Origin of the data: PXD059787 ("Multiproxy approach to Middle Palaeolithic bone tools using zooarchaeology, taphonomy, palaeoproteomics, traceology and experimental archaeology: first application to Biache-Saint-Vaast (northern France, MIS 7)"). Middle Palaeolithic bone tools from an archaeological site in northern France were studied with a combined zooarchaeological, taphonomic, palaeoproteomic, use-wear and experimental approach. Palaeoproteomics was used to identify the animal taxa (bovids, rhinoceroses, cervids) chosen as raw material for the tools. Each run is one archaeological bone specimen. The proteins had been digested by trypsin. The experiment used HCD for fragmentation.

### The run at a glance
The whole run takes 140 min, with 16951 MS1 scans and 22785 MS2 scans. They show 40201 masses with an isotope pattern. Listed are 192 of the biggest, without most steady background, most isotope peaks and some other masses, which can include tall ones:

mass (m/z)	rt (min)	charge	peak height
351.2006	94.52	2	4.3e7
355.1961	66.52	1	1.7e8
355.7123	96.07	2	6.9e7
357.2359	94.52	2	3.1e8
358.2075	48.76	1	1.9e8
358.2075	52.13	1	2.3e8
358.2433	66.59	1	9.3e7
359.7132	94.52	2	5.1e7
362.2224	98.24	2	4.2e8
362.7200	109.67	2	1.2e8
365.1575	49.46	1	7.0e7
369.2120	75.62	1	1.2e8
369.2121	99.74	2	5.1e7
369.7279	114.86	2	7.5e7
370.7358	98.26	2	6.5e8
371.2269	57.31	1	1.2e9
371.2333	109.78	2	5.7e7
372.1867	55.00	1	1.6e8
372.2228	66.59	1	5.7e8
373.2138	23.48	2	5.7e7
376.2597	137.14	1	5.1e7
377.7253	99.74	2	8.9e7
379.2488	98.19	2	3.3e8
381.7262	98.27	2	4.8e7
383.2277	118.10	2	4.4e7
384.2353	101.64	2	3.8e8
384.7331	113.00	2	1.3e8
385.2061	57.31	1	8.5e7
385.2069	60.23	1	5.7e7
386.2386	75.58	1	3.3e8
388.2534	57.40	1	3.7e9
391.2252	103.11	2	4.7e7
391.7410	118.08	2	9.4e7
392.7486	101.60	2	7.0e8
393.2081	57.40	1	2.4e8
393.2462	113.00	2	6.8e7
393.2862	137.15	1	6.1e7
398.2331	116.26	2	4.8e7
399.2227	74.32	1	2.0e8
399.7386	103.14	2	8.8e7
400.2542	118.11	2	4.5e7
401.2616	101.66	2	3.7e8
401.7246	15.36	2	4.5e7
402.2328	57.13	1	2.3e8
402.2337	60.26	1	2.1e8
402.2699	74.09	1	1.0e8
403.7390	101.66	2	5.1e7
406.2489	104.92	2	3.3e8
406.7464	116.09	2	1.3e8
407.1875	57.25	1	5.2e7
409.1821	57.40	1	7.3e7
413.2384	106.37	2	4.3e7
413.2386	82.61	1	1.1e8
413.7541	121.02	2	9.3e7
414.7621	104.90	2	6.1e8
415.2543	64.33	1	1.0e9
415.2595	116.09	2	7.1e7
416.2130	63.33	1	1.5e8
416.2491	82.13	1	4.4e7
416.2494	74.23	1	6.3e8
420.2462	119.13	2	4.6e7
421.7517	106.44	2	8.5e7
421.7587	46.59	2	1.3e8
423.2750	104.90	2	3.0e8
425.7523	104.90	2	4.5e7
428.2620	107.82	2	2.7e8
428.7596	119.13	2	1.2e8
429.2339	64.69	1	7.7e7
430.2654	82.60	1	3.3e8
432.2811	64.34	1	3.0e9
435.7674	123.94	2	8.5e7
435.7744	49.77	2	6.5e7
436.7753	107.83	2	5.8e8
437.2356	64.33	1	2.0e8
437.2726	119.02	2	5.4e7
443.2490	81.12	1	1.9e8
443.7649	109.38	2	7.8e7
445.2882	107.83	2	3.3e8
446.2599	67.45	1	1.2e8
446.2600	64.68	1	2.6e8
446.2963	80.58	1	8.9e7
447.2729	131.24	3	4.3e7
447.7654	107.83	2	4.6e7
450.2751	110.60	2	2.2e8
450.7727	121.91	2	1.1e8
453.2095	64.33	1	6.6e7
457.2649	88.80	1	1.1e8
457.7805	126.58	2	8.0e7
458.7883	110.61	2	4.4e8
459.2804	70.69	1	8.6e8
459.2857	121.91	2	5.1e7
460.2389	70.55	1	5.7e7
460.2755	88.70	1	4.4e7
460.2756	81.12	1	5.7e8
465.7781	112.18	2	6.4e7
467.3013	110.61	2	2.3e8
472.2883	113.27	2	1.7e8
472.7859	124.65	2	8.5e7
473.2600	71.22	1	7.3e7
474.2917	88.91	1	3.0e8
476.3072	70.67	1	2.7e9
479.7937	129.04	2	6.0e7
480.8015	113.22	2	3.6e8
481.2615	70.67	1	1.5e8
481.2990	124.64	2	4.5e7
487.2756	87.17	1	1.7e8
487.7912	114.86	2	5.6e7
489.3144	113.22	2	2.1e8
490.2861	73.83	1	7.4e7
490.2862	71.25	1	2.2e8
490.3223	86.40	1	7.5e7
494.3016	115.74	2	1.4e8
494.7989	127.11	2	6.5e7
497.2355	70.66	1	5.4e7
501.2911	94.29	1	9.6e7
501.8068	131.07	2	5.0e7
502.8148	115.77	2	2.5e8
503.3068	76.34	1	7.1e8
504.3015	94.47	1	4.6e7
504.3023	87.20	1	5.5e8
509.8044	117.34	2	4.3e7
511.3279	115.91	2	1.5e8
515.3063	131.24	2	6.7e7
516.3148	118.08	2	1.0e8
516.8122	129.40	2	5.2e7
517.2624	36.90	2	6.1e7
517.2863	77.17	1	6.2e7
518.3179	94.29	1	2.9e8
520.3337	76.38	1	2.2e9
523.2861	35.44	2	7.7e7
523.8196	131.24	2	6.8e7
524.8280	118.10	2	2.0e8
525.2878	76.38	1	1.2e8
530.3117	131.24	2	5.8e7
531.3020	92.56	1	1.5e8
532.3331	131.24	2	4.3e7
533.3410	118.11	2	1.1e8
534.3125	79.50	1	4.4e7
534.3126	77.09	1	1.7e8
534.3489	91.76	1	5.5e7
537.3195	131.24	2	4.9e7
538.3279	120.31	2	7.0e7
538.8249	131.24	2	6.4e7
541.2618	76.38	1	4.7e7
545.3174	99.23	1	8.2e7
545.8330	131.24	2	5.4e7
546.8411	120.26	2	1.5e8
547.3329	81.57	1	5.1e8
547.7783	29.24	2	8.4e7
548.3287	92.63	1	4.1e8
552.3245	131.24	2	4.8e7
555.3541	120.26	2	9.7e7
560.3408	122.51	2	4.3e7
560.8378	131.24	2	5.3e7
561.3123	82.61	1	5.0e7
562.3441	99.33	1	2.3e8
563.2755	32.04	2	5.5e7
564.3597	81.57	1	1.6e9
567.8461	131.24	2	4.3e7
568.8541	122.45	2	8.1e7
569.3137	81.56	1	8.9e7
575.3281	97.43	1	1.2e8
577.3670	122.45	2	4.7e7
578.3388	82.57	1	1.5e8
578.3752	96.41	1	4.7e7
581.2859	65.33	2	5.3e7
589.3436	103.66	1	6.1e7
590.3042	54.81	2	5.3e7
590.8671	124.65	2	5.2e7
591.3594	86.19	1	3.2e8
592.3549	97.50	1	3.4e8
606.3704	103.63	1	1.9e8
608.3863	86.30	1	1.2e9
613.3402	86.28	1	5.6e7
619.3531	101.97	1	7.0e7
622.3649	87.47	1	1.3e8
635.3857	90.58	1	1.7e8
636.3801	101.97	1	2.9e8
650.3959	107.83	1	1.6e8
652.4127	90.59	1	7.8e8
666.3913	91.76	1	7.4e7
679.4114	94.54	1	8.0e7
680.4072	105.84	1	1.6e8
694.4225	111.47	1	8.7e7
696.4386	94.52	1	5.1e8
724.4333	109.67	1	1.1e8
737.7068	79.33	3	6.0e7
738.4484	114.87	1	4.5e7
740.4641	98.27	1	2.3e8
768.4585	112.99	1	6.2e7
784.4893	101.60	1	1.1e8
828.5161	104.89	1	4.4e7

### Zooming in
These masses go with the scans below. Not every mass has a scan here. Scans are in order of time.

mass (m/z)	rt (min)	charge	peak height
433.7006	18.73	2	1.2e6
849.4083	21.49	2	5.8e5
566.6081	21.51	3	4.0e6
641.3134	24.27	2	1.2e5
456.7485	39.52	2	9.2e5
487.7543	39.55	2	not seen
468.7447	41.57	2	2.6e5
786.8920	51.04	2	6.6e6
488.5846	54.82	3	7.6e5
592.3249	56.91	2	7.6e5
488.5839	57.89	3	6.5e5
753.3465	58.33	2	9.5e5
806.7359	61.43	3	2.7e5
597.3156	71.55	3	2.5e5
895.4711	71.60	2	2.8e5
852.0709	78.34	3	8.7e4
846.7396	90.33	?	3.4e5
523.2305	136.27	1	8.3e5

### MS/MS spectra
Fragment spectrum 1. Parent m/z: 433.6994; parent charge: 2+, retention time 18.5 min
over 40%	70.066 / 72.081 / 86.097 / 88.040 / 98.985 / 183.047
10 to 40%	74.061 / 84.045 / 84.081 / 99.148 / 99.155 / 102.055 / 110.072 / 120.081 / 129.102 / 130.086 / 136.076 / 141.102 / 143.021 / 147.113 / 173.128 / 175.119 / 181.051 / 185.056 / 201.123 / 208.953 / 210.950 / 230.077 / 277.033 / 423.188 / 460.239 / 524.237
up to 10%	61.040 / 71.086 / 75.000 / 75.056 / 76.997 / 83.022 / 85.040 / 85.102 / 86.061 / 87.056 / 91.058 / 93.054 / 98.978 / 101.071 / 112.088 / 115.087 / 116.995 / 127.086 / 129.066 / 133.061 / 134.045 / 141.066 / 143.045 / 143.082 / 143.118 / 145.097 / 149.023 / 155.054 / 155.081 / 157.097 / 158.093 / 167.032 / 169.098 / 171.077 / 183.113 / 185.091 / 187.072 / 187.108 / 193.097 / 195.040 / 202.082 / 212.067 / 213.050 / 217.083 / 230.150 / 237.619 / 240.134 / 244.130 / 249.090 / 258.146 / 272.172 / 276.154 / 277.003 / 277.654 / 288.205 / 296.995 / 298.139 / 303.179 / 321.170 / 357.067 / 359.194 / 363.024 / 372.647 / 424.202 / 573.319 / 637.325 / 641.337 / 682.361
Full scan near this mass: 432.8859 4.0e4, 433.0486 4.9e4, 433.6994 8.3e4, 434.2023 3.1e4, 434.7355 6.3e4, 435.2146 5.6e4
Rank 1: DNLTM[Oxidation]EK - strong
Peak identities: immonium T (74.061), immonium E-H2O (84.045), immonium K-NH3 (84.081), immonium L/I (86.097), immonium N (87.056), a1 (88.040), immonium E (102.055), y1-H2O (129.102), y1-NH3 (130.086), y1 (147.113), a2 (202.082), b2-H2O (212.067), b2-NH3 (213.050), b2 (230.077), y2-H2O (258.146), y2 (276.154), y3-CH4SO (359.194), y3 (423.188), y4-CH4SO (460.239), y4 (524.237), y5-CH4SO (573.319), y5 (637.325)

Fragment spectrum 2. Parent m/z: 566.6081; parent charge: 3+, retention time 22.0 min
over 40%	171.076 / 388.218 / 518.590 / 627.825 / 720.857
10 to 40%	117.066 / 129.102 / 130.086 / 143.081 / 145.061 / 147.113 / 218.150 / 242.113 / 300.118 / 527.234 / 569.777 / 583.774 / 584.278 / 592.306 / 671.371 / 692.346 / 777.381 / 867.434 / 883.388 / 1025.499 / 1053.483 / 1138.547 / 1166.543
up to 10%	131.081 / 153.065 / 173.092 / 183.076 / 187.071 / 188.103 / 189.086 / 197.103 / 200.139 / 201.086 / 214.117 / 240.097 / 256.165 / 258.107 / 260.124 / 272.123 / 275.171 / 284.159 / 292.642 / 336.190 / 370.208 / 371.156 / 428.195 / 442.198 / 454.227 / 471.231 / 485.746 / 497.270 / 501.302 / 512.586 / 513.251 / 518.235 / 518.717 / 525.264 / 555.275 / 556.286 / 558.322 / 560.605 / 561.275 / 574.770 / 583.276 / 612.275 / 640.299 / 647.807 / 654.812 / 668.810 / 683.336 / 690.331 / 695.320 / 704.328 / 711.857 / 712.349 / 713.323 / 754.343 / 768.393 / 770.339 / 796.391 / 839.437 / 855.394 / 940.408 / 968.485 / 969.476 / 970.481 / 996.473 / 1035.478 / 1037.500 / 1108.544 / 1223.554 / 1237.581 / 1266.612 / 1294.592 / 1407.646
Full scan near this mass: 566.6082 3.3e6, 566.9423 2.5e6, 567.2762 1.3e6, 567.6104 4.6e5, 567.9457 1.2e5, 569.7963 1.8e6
Rank 1: GSP[Oxidation]GEAGRP[Oxidation]GEP[Oxidation]GLP[Oxidation]GAK - moderate
Peak identities: a2 (117.066), y1-H2O (129.102), y1-NH3 (130.086), internal P[Oxidation]G-CO (143.081), b2 (145.061), y1 (147.113), internal P[Oxidation]G (171.076), internal SP[Oxidation]-CO (173.092), internal SP[Oxidation]-H2O (183.076), internal GE (187.071), y2-H2O (200.139), internal SP[Oxidation] (201.086), y2 (218.150), b3-H2O (240.097), internal P[Oxidation]GA (242.113), b3 (258.107), y3 (275.171), internal P[Oxidation]GL (284.159), internal P[Oxidation]GE (300.118), y7²⁺ (336.190), y4-H2O (370.208), internal P[Oxidation]GEA (371.156), y4 (388.218), internal P[Oxidation]GLP[Oxidation]G (454.227), y10²⁺ (485.746), y5 (501.302), y16³⁺ (518.590), internal P[Oxidation]GLP[Oxidation]GA (525.264), y6 (558.322), precursor-H2O³⁺ (560.605), internal P[Oxidation]GEAGR (584.278), y12²⁺ (592.306), y13²⁺ (627.825), y7 (671.371), y14-H2O²⁺ (683.336), y14²⁺ (692.346), y15-H2O²⁺ (711.857), y15-NH3²⁺ (712.349), y15²⁺ (720.857), y16²⁺ (777.381), y10 (970.481)

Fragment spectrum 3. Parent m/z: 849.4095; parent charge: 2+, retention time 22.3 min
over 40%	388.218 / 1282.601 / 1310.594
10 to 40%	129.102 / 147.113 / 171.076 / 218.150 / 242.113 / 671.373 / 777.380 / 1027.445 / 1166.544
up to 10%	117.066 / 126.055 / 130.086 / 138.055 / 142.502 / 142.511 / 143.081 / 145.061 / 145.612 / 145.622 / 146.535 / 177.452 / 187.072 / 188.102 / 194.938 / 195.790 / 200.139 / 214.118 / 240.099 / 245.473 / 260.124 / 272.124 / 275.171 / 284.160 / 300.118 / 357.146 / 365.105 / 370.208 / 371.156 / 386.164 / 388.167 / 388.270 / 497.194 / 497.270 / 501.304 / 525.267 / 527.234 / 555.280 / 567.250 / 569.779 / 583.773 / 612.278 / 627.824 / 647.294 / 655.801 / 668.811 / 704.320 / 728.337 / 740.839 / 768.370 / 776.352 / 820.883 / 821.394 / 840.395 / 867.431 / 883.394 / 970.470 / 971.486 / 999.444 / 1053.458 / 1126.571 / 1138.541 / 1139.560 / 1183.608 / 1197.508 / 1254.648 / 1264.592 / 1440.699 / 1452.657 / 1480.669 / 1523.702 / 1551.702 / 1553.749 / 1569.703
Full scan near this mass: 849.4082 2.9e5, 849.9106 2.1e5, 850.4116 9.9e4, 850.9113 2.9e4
Rank 1: GSP[Oxidation]GEAGRP[Oxidation]GEP[Oxidation]GLP[Oxidation]GAK - moderate
Peak identities: a2 (117.066), y1-H2O (129.102), y1-NH3 (130.086), internal P[Oxidation]G-CO (143.081), b2 (145.061), y1 (147.113), internal P[Oxidation]G (171.076), internal GE (187.072), y2-H2O (200.139), y2 (218.150), b3-H2O (240.099), internal P[Oxidation]GA (242.113), y3 (275.171), internal P[Oxidation]GL (284.160), internal P[Oxidation]GE (300.118), y4-H2O (370.208), internal P[Oxidation]GEA (371.156), y4 (388.218), b6-H2O (497.194), y5 (501.304), internal P[Oxidation]GLP[Oxidation]GA (525.267), y11-NH3²⁺ (555.280), y13²⁺ (627.824), b14-NH3²⁺ (647.294), b14²⁺ (655.801), y7 (671.373), b8 (728.337), b16²⁺ (740.839), y16-H2O²⁺ (768.370), b17²⁺ (776.352), y16²⁺ (777.380), y17²⁺ (820.883), precursor-H2O²⁺ (840.395), y10 (970.470), a11 (999.444), b11 (1027.445), y11 (1126.571), y12 (1183.608), b13 (1197.508), y13 (1254.648), a14 (1282.601), b14 (1310.594), y15 (1440.699), b16 (1480.669), a17 (1523.702), b17 (1551.702), y16 (1553.749)

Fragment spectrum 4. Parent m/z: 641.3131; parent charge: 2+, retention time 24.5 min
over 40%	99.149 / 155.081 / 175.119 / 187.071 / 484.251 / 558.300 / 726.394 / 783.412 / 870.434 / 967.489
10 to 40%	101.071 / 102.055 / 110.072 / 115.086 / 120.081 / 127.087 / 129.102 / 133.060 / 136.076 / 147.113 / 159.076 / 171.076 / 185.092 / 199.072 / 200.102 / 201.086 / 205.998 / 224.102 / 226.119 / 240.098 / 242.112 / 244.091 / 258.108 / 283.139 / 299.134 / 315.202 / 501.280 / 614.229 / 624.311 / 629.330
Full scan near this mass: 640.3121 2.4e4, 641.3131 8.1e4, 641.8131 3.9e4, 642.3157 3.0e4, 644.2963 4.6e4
Rank 1: GEAGPSGPAGPTGAR - very strong
Peak identities: immonium E (102.055), internal GP-CO (127.087), internal GP (155.081), a2 (159.076), y1 (175.119), internal PS (185.092), b2 (187.071), internal EA (201.086), internal GPS-H2O (224.102), internal AGP (226.119), b3-H2O (240.098), internal GPS (242.112), b3 (258.108), internal GPAG (283.139), internal GPSG (299.134), y11²⁺ (484.251), y5 (501.280), y6 (558.300), y7 (629.330), y8 (726.394), y9 (783.412), y10 (870.434), y11 (967.489)

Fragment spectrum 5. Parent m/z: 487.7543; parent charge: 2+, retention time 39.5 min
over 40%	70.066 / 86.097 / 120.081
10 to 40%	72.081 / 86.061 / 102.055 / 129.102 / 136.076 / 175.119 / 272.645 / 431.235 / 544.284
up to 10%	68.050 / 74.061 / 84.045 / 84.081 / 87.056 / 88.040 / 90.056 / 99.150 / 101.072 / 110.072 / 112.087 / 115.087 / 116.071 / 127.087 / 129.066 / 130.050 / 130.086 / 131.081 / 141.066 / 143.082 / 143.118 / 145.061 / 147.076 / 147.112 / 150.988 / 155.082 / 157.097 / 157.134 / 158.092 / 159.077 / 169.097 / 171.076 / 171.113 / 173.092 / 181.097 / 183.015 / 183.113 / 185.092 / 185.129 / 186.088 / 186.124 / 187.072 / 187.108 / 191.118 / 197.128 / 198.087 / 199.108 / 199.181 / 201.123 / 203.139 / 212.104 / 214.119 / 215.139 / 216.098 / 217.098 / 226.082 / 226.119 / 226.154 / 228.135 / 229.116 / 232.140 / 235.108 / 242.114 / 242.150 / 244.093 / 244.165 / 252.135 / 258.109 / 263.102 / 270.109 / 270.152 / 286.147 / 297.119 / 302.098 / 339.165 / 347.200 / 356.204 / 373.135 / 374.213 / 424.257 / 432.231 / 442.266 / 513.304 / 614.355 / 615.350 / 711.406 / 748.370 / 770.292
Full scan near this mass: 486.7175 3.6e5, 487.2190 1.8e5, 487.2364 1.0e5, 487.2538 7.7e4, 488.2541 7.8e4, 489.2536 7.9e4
Rank 1: FDPTAPTPK with an M+1 precursor - strong
Peak identities: immonium P (70.066), immonium T (74.061), immonium K-NH3 (84.081), immonium D (88.040), immonium F (120.081), y1-H2O (129.102), y1-NH3 (130.086), y1 (147.112), y2-H2O (226.154), a2 (235.108), y2 (244.165), b2 (263.102), y7-H2O²⁺ (347.200), y7²⁺ (356.204), y4-H2O (424.257), y4 (442.266), y5 (513.304), y6 (614.355), y7 (711.406)

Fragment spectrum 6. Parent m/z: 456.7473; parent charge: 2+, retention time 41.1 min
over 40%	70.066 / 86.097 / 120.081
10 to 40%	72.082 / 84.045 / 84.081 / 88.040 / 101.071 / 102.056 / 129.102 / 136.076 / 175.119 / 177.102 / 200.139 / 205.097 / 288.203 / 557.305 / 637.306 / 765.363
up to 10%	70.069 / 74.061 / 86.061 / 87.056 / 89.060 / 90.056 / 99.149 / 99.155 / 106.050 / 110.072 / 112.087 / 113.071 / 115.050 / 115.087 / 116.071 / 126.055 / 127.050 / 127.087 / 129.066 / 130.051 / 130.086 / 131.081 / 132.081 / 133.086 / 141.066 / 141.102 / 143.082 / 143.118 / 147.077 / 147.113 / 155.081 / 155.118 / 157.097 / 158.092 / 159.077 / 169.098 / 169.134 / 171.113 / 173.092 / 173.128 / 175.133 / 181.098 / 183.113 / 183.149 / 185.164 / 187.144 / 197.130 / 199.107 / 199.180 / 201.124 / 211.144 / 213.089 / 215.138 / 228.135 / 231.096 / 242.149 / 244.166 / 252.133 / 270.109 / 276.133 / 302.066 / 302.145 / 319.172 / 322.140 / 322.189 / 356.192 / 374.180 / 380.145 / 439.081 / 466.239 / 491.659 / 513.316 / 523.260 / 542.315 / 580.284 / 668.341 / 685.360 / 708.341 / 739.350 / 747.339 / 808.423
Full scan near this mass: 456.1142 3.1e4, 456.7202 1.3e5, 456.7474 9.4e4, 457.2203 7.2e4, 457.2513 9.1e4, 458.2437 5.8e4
Rank 1: no reliable match

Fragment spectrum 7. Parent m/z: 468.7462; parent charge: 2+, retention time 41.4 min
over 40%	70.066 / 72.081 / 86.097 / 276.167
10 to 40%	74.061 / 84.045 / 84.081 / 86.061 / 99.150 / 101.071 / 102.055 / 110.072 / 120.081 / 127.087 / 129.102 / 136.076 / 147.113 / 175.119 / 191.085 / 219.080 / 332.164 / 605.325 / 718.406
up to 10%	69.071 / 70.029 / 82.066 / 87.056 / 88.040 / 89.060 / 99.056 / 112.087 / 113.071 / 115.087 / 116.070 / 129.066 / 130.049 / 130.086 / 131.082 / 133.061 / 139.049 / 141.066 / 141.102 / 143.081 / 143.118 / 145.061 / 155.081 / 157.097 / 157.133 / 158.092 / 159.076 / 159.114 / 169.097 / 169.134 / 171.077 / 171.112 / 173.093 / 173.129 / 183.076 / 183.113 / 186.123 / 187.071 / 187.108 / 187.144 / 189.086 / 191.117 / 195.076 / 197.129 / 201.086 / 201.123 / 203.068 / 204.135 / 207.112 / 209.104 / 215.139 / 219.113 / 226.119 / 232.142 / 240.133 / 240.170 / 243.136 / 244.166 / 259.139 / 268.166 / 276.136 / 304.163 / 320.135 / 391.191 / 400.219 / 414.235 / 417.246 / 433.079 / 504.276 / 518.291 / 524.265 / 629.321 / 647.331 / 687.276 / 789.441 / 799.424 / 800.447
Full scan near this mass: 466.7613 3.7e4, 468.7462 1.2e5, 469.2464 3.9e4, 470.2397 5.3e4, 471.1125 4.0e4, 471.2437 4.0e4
Rank 1: M[Oxidation]ALTPYPK - very strong
Peak identities: immonium P (70.066), immonium T (74.061), immonium K-NH3 (84.081), immonium L/I (86.097), y1-H2O (129.102), y1-NH3 (130.086), immonium Y (136.076), y1 (147.113), b2-CH4SO (155.081), a2 (191.085), b2 (219.080), y2 (244.166), b3-CH4SO (268.166), a3 (304.163), b3 (332.164), y4 (504.276), y5 (605.325), y6 (718.406), y7 (789.441)

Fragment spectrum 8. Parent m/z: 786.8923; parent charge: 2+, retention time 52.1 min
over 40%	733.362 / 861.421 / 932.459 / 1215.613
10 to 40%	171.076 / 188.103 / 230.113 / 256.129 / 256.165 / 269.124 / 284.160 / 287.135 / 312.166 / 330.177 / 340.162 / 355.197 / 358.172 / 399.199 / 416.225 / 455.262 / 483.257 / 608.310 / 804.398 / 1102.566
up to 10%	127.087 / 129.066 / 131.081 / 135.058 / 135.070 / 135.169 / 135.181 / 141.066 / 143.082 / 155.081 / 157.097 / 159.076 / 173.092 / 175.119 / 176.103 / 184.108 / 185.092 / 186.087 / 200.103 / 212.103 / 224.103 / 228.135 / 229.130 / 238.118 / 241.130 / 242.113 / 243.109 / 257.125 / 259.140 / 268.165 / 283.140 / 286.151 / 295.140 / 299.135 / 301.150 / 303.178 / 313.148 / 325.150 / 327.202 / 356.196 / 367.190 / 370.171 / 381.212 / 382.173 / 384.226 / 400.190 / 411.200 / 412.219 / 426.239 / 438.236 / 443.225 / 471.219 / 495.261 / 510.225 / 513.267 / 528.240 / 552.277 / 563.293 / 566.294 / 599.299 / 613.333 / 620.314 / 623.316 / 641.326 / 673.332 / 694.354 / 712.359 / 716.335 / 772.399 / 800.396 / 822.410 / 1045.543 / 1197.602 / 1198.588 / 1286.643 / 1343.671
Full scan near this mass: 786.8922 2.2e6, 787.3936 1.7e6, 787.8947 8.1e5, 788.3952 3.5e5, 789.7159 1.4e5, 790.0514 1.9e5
Rank 1: GATGAP[Oxidation]GIAGAP[Oxidation]GFP[Oxidation]GAR - strong
Peak identities: b2 (129.066), internal TG-CO (131.081), internal TG-H2O (141.066), internal P[Oxidation]G-CO (143.082), internal AT-H2O (155.081), internal AP[Oxidation]-CO (157.097), internal TG (159.076), internal P[Oxidation]G (171.076), internal AT (173.092), y1 (175.119), internal AP[Oxidation] (185.092), internal AGA (200.103), b3-H2O (212.103), y2-NH3 (229.130), b3 (230.113), internal GAP[Oxidation] (242.113), a4 (259.140), b4-H2O (269.124), internal P[Oxidation]GI (284.160), y3-NH3 (286.151), b4 (287.135), internal GAP[Oxidation]G (299.135), internal ATGA (301.150), y3 (303.178), internal AGAP[Oxidation] (313.148), a5 (330.177), b5-H2O (340.162), internal AP[Oxidation]GI (355.197), b5 (358.172), y4-NH3 (399.199), internal P[Oxidation]GIAG (412.219), y4 (416.225), a6 (443.225), b6 (471.219), internal P[Oxidation]GIAGA (483.257), b7-H2O (510.225), b7 (528.240), y5 (563.293), y13²⁺ (608.310), a8 (613.333), y6 (620.314), b8-H2O (623.316), b8 (641.326), b9-H2O (694.354), b9 (712.359), y7-NH3 (716.335), y7 (733.362), y8 (804.398), b11-H2O (822.410), y9 (861.421), y10 (932.459), y11 (1045.543), y12 (1102.566), y13-NH3 (1198.588), y13 (1215.613), y14 (1286.643), y15 (1343.671)

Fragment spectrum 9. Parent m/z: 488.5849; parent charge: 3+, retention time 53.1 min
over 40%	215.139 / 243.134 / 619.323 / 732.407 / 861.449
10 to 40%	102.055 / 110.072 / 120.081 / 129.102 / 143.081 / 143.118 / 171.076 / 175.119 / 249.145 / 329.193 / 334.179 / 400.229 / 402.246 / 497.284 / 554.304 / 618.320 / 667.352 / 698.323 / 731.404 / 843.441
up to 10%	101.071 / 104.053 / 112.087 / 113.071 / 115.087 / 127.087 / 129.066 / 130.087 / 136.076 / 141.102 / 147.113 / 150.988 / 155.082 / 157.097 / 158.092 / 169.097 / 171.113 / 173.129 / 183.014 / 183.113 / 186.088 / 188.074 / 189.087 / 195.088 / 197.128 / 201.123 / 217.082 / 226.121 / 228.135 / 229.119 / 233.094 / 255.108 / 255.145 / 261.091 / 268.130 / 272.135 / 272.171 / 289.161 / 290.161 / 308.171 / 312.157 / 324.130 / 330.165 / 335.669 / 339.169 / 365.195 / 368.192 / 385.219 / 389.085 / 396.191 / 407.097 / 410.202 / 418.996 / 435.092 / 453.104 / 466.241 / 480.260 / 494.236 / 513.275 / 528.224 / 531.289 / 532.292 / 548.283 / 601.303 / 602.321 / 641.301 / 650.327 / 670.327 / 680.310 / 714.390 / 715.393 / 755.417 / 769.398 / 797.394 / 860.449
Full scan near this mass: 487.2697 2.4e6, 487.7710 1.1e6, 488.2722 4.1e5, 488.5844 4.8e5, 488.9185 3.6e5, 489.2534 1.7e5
Rank 1: GLHGEFGVP[Oxidation]GPAGPR - strong
Peak identities: immonium E (102.055), immonium H (110.072), immonium R-NH3 (112.087), immonium F (120.081), a2 (143.118), y1-NH3 (158.092), b2 (171.113), y1 (175.119), y5²⁺ (249.145), y2-NH3 (255.145), internal P[Oxidation]GP (268.130), y2 (272.171), b3-H2O (290.161), b3 (308.171), internal HGE (324.130), y3 (329.193), y7²⁺ (334.179), internal P[Oxidation]GPA (339.169), b4 (365.195), internal P[Oxidation]GPAG (396.191), y4 (400.229), a5 (466.241), y5-NH3 (480.260), b5 (494.236), y5 (497.284), y6 (554.304), b6 (641.301), y7-NH3 (650.327), y7 (667.352), a7 (670.327), b7-H2O (680.310), b7 (698.323), a8 (769.398), b8 (797.394)

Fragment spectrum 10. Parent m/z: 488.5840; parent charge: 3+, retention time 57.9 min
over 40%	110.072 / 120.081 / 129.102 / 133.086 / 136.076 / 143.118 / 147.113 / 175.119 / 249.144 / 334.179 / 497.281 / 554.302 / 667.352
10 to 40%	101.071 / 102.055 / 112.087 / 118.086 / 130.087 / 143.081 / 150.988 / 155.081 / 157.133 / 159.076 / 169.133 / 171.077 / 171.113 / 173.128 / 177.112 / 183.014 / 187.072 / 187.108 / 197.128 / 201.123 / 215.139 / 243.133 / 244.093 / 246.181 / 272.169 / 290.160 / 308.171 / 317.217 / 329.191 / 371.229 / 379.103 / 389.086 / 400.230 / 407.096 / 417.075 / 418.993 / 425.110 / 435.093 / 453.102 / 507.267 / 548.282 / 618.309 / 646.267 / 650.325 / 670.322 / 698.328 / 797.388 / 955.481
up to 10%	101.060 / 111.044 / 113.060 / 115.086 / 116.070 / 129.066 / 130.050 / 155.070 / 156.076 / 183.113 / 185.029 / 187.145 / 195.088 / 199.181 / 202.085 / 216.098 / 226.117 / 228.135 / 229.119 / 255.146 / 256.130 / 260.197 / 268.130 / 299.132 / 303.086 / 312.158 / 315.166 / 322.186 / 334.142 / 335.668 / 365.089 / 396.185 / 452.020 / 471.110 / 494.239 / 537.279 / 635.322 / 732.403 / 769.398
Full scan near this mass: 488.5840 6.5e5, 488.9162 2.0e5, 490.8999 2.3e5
Same precursor as scan 9, but 5 min later. Recurring here: that scan's y2, y3, y4, y5, y5²⁺, y6, y7 and y7²⁺.
Rank 1: GLHGEFGVP[Oxidation]GPAGPR - strong
Peak identities: internal AG-CO (101.071), immonium E (102.055), immonium H (110.072), immonium R-NH3 (112.087), immonium F (120.081), internal AG (129.066), internal P[Oxidation]G-CO (143.081), a2 (143.118), internal GP (155.081), internal GE-CO (159.076), internal P[Oxidation]G (171.077), b2 (171.113), y1 (175.119), internal GE (187.072), internal HG (195.088), internal GPA (226.117), y5²⁺ (249.144), y2-NH3 (255.146), internal P[Oxidation]GP (268.130), y2 (272.169), b3-H2O (290.160), b3 (308.171), y3 (329.191), internal GEF (334.142), y7²⁺ (334.179), internal P[Oxidation]GPAG (396.185), y4 (400.230), b5 (494.239), y5 (497.281), y6-NH3 (537.279), y6 (554.302), y7-NH3 (650.325), y7 (667.352), b7 (698.328), a8 (769.398), b8 (797.388)

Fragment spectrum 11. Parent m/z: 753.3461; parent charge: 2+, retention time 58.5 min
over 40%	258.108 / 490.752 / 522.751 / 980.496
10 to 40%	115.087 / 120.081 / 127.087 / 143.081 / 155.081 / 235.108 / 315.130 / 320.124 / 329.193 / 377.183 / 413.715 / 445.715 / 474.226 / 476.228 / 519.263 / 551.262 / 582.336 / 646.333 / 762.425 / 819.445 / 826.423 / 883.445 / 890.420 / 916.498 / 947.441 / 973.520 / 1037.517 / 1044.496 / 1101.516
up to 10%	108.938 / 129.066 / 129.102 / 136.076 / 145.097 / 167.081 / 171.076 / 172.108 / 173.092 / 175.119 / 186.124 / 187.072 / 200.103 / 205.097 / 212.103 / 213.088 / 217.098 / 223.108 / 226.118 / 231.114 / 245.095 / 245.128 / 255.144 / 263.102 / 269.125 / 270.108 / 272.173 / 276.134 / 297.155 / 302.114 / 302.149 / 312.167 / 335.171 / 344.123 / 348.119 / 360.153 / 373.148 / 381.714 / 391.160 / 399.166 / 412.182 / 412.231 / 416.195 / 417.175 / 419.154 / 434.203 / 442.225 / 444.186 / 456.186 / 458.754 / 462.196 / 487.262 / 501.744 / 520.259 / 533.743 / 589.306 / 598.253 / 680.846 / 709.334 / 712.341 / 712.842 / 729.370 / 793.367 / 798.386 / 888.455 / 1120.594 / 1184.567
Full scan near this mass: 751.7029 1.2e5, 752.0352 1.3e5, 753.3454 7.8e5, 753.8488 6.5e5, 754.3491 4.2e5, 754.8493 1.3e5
Rank 1: AADFGPGPM[Oxidation]GLM[Oxidation]GPR - very strong
Peak identities: a2 (115.087), immonium F (120.081), internal GP-CO (127.087), b2 (143.081), internal GP (155.081), y1 (175.119), internal AD (187.072), internal FG (205.097), internal GPG (212.103), internal PM[Oxidation]-CO (217.098), internal DF-CO (235.108), internal PM[Oxidation] (245.095), y2-NH3 (255.144), b3 (258.108), internal DF (263.102), y2 (272.173), internal GPM[Oxidation] (302.114), internal FGP (302.149), y3-NH3 (312.167), internal DFG (320.124), y3 (329.193), internal ADFG (391.160), internal PGPM[Oxidation] (399.166), y4-CH4SO (412.231), y8-CH4SO²⁺ (413.715), internal DFGP (417.175), a5 (434.203), y9-CH4SO²⁺ (442.225), b5-H2O (444.186), y8²⁺ (445.715), b5 (462.196), y9²⁺ (474.226), y4 (476.228), y10-CH4SO²⁺ (490.752), y11-CH4SO²⁺ (519.263), y10²⁺ (522.751), y11²⁺ (551.262), y6-CH4SO (582.336), y5 (589.306), y6 (646.333), y7-CH4SO (729.370), y7 (793.367), y8-CH4SO (826.423), y9-CH4SO (883.445), y8 (890.420), y9 (947.441), y10-CH4SO (980.496), y11-CH4SO (1037.517), y10 (1044.496), y11 (1101.516)

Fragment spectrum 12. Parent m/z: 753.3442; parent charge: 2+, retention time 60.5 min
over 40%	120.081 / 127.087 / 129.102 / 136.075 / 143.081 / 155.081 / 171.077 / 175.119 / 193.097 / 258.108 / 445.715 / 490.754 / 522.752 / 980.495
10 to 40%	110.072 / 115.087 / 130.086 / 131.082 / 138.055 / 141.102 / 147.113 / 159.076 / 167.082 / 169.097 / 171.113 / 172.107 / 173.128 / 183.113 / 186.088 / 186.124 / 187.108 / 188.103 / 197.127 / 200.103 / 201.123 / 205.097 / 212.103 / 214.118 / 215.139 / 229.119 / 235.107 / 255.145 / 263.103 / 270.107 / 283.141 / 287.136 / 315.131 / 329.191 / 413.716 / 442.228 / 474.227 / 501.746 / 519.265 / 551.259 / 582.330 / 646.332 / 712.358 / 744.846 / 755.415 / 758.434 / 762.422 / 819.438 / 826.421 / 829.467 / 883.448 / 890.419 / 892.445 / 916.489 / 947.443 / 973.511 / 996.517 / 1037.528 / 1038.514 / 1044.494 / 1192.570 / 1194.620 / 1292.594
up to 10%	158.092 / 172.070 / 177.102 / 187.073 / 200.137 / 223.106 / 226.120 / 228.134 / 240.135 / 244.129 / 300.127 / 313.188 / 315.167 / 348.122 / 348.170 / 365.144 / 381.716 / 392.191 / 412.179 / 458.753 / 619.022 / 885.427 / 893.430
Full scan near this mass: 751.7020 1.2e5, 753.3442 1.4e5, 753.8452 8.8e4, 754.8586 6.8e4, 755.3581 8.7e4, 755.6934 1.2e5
Same precursor as scan 11, but 2 min later. Shared peaks include scan 11's y6, y8, y8²⁺, y9, y9²⁺, y10, y10²⁺ and y11²⁺.
Rank 1: AADFGPGPM[Oxidation]GLM[Oxidation]GPR - very strong
Peak identities: a2 (115.087), immonium F (120.081), b2 (143.081), y1-NH3 (158.092), y1 (175.119), internal GPG (212.103), y2-NH3 (255.145), b3 (258.108), y3 (329.191), y8-CH4SO²⁺ (413.716), y9-CH4SO²⁺ (442.228), y8²⁺ (445.715), y9²⁺ (474.227), y10-CH4SO²⁺ (490.754), y11-CH4SO²⁺ (519.265), y10²⁺ (522.752), y11²⁺ (551.259), y6 (646.332), y8-CH4SO (826.421), y9-CH4SO (883.448), y8 (890.419), y9 (947.443), y10-CH4SO (980.495), y10 (1044.494)

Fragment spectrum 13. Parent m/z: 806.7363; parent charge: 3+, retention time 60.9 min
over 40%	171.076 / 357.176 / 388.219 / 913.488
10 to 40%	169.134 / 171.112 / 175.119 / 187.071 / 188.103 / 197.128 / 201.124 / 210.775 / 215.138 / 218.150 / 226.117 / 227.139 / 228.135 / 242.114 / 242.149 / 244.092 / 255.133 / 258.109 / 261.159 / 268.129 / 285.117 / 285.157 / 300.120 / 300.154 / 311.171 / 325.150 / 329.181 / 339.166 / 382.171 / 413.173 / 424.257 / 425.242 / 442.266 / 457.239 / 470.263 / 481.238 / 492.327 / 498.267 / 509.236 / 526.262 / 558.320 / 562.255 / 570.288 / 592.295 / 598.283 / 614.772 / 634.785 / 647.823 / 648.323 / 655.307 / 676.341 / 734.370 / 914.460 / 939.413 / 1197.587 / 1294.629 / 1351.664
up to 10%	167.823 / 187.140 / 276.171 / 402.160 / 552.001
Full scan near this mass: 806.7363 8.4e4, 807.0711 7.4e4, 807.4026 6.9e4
Rank 1: GEIGLP[Oxidation]GSSGPVGPP[Oxidation]GNP[Oxidation]GANGLP[Oxidation]GAK - very weak
Peak identities: b2 (187.071), y2-NH3 (201.124), y2 (218.150), internal SGP (242.114), internal P[Oxidation]GS (258.109), internal GPP[Oxidation] (268.129), internal P[Oxidation]GN (285.117), internal NGL (285.157), b3 (300.154), internal GPVG (311.171), internal GPP[Oxidation]G (325.150), a4 (329.181), b4-H2O (339.166), b4 (357.176), internal PP[Oxidation]GN (382.171), y4 (388.219), internal P[Oxidation]GSSG (402.160), a5 (442.266), y10²⁺ (457.239), b5 (470.263), internal P[Oxidation]GANGL (526.262), y6 (558.320), y14²⁺ (647.823), y14²⁺ M+1 (648.323), y15²⁺ (676.341), y10 (913.488), y13 (1197.587), y14 (1294.629), y15 (1351.664)

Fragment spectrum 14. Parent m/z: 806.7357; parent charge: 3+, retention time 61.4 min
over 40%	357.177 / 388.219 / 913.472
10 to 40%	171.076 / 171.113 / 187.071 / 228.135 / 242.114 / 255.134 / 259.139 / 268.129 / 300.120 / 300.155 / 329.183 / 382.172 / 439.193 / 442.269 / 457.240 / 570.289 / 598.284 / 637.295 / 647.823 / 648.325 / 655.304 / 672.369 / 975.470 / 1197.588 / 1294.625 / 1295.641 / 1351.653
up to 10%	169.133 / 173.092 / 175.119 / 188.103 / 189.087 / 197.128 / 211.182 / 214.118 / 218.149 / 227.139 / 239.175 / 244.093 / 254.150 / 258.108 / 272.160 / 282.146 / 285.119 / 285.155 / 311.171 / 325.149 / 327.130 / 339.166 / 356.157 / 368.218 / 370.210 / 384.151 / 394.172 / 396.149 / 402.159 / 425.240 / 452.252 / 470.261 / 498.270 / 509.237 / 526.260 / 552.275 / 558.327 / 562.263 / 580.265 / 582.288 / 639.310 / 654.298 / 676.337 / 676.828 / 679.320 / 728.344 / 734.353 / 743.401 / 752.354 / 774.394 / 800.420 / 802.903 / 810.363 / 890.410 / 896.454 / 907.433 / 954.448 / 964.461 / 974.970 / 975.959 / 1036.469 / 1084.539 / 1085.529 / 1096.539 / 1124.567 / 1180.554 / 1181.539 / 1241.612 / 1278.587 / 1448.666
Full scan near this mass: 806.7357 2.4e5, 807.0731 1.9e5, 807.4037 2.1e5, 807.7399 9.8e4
Rank 1: GEIGLP[Oxidation]GSSGPVGPP[Oxidation]GNP[Oxidation]GANGLP[Oxidation]GAK - moderate
Peak identities: internal PV-CO (169.133), internal P[Oxidation]G (171.076), internal IG (171.113), b2 (187.071), internal PV (197.128), y2 (218.149), internal LP[Oxidation] (227.139), internal SGP (242.114), internal GPV (254.150), internal P[Oxidation]GS (258.108), internal GPP[Oxidation] (268.129), a3 (272.160), b3-H2O (282.146), internal P[Oxidation]GN (285.119), internal NGL (285.155), b3 (300.155), internal GPVG (311.171), internal GPP[Oxidation]G (325.149), a4 (329.183), b4-H2O (339.166), internal NP[Oxidation]GA (356.157), b4 (357.177), y4-H2O (370.210), internal PP[Oxidation]GN (382.172), y4 (388.219), internal P[Oxidation]GSSG (402.159), a5 (442.269), b5-H2O (452.252), y10²⁺ (457.240), b5 (470.261), internal P[Oxidation]GANGL (526.260), y6 (558.327), y14-NH3²⁺ (639.310), y14²⁺ (647.823), y14²⁺ M+1 (648.325), y7 (672.369), y15²⁺ (676.337), y8 (743.401), y17²⁺ (774.394), y9 (800.420), y18²⁺ (802.903), y10-NH3 (896.454), y10 (913.472), y22²⁺ (974.970), y22²⁺ M+1 (975.470), y12 (1084.539), b13 (1124.567), y13-NH3 (1180.554), y13 (1197.588), y14 (1294.625), y15 (1351.653)

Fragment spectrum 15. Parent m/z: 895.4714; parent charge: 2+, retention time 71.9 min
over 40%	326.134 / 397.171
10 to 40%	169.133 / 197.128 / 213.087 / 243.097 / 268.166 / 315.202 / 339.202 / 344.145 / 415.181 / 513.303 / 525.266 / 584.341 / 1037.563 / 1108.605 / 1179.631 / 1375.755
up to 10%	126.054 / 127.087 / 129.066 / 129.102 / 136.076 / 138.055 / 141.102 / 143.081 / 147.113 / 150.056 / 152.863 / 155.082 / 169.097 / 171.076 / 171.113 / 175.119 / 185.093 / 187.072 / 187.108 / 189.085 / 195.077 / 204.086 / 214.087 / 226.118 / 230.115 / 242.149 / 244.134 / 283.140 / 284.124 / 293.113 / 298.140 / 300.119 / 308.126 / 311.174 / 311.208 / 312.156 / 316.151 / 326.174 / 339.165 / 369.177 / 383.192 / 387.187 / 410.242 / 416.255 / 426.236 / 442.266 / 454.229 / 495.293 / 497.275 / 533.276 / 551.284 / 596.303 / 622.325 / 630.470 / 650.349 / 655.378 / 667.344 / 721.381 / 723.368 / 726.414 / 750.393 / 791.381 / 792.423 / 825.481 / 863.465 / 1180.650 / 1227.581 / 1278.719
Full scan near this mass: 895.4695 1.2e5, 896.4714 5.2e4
Rank 1: [Acetyl]-AETAPVAAPDVAAAPTPAK - very strong
Peak identities: y1-H2O (129.102), internal AP-CO (141.102), internal AA (143.081), y1 (147.113), internal AP (169.097), internal PV-CO (169.133), internal VA (171.113), internal PD-CO (185.093), internal PV (197.128), internal PD (213.087), internal VAA (242.149), b2 (243.097), internal APV (268.166), internal APD (284.124), internal AAAP (311.174), internal PDV (312.156), y3 (315.202), a3 (316.151), b3-H2O (326.134), internal APVA (339.202), b3 (344.145), internal APDV (383.192), a4 (387.187), b4-H2O (397.171), b4 (415.181), y4 (416.255), internal PDVAA (454.229), y5-H2O (495.293), y5 (513.303), internal PDVAAA (525.266), internal PVAAPD (551.284), y6 (584.341), y7 (655.378), y8 (726.414), y9 (825.481), y11 (1037.563), y12 (1108.605), y13 (1179.631), y14 (1278.719), y15 (1375.755)

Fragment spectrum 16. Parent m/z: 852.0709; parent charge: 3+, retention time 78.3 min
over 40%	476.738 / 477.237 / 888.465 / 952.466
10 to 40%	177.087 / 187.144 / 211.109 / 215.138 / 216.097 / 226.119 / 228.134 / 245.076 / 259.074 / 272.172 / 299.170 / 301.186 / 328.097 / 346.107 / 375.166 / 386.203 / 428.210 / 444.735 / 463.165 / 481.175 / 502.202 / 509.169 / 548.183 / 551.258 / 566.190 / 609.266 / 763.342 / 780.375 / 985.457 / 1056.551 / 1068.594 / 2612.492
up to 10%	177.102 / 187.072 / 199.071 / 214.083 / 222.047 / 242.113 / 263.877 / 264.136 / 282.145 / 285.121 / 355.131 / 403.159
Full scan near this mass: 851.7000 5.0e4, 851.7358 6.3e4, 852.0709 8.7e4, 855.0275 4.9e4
Rank 1: not identified

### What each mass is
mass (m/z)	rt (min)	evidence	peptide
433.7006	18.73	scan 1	DNLTM[Oxidation]EK
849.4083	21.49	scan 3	GSP[Oxidation]GEAGRP[Oxidation]GEP[Oxidation]GLP[Oxidation]GAK (uncertain)
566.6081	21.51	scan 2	GSP[Oxidation]GEAGRP[Oxidation]GEP[Oxidation]GLP[Oxidation]GAK (uncertain)
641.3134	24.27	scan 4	GEAGPSGPAGPTGAR
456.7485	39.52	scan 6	unknown
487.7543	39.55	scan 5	FDPTAPTPK with an M+1 precursor
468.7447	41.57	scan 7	M[Oxidation]ALTPYPK
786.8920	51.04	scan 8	GATGAP[Oxidation]GIAGAP[Oxidation]GFP[Oxidation]GAR
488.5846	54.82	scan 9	GLHGEFGVP[Oxidation]GPAGPR
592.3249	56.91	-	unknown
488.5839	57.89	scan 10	GLHGEFGVP[Oxidation]GPAGPR
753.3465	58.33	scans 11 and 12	AADFGPGPM[Oxidation]GLM[Oxidation]GPR
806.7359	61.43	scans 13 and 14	GEIGLP[Oxidation]GSSGPVGPP[Oxidation]GNP[Oxidation]GANGLP[Oxidation]GAK (uncertain)
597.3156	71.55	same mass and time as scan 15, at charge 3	[Acetyl]-AETAPVAAPDVAAAPTPAK
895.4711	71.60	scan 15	[Acetyl]-AETAPVAAPDVAAAPTPAK
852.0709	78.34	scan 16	unknown
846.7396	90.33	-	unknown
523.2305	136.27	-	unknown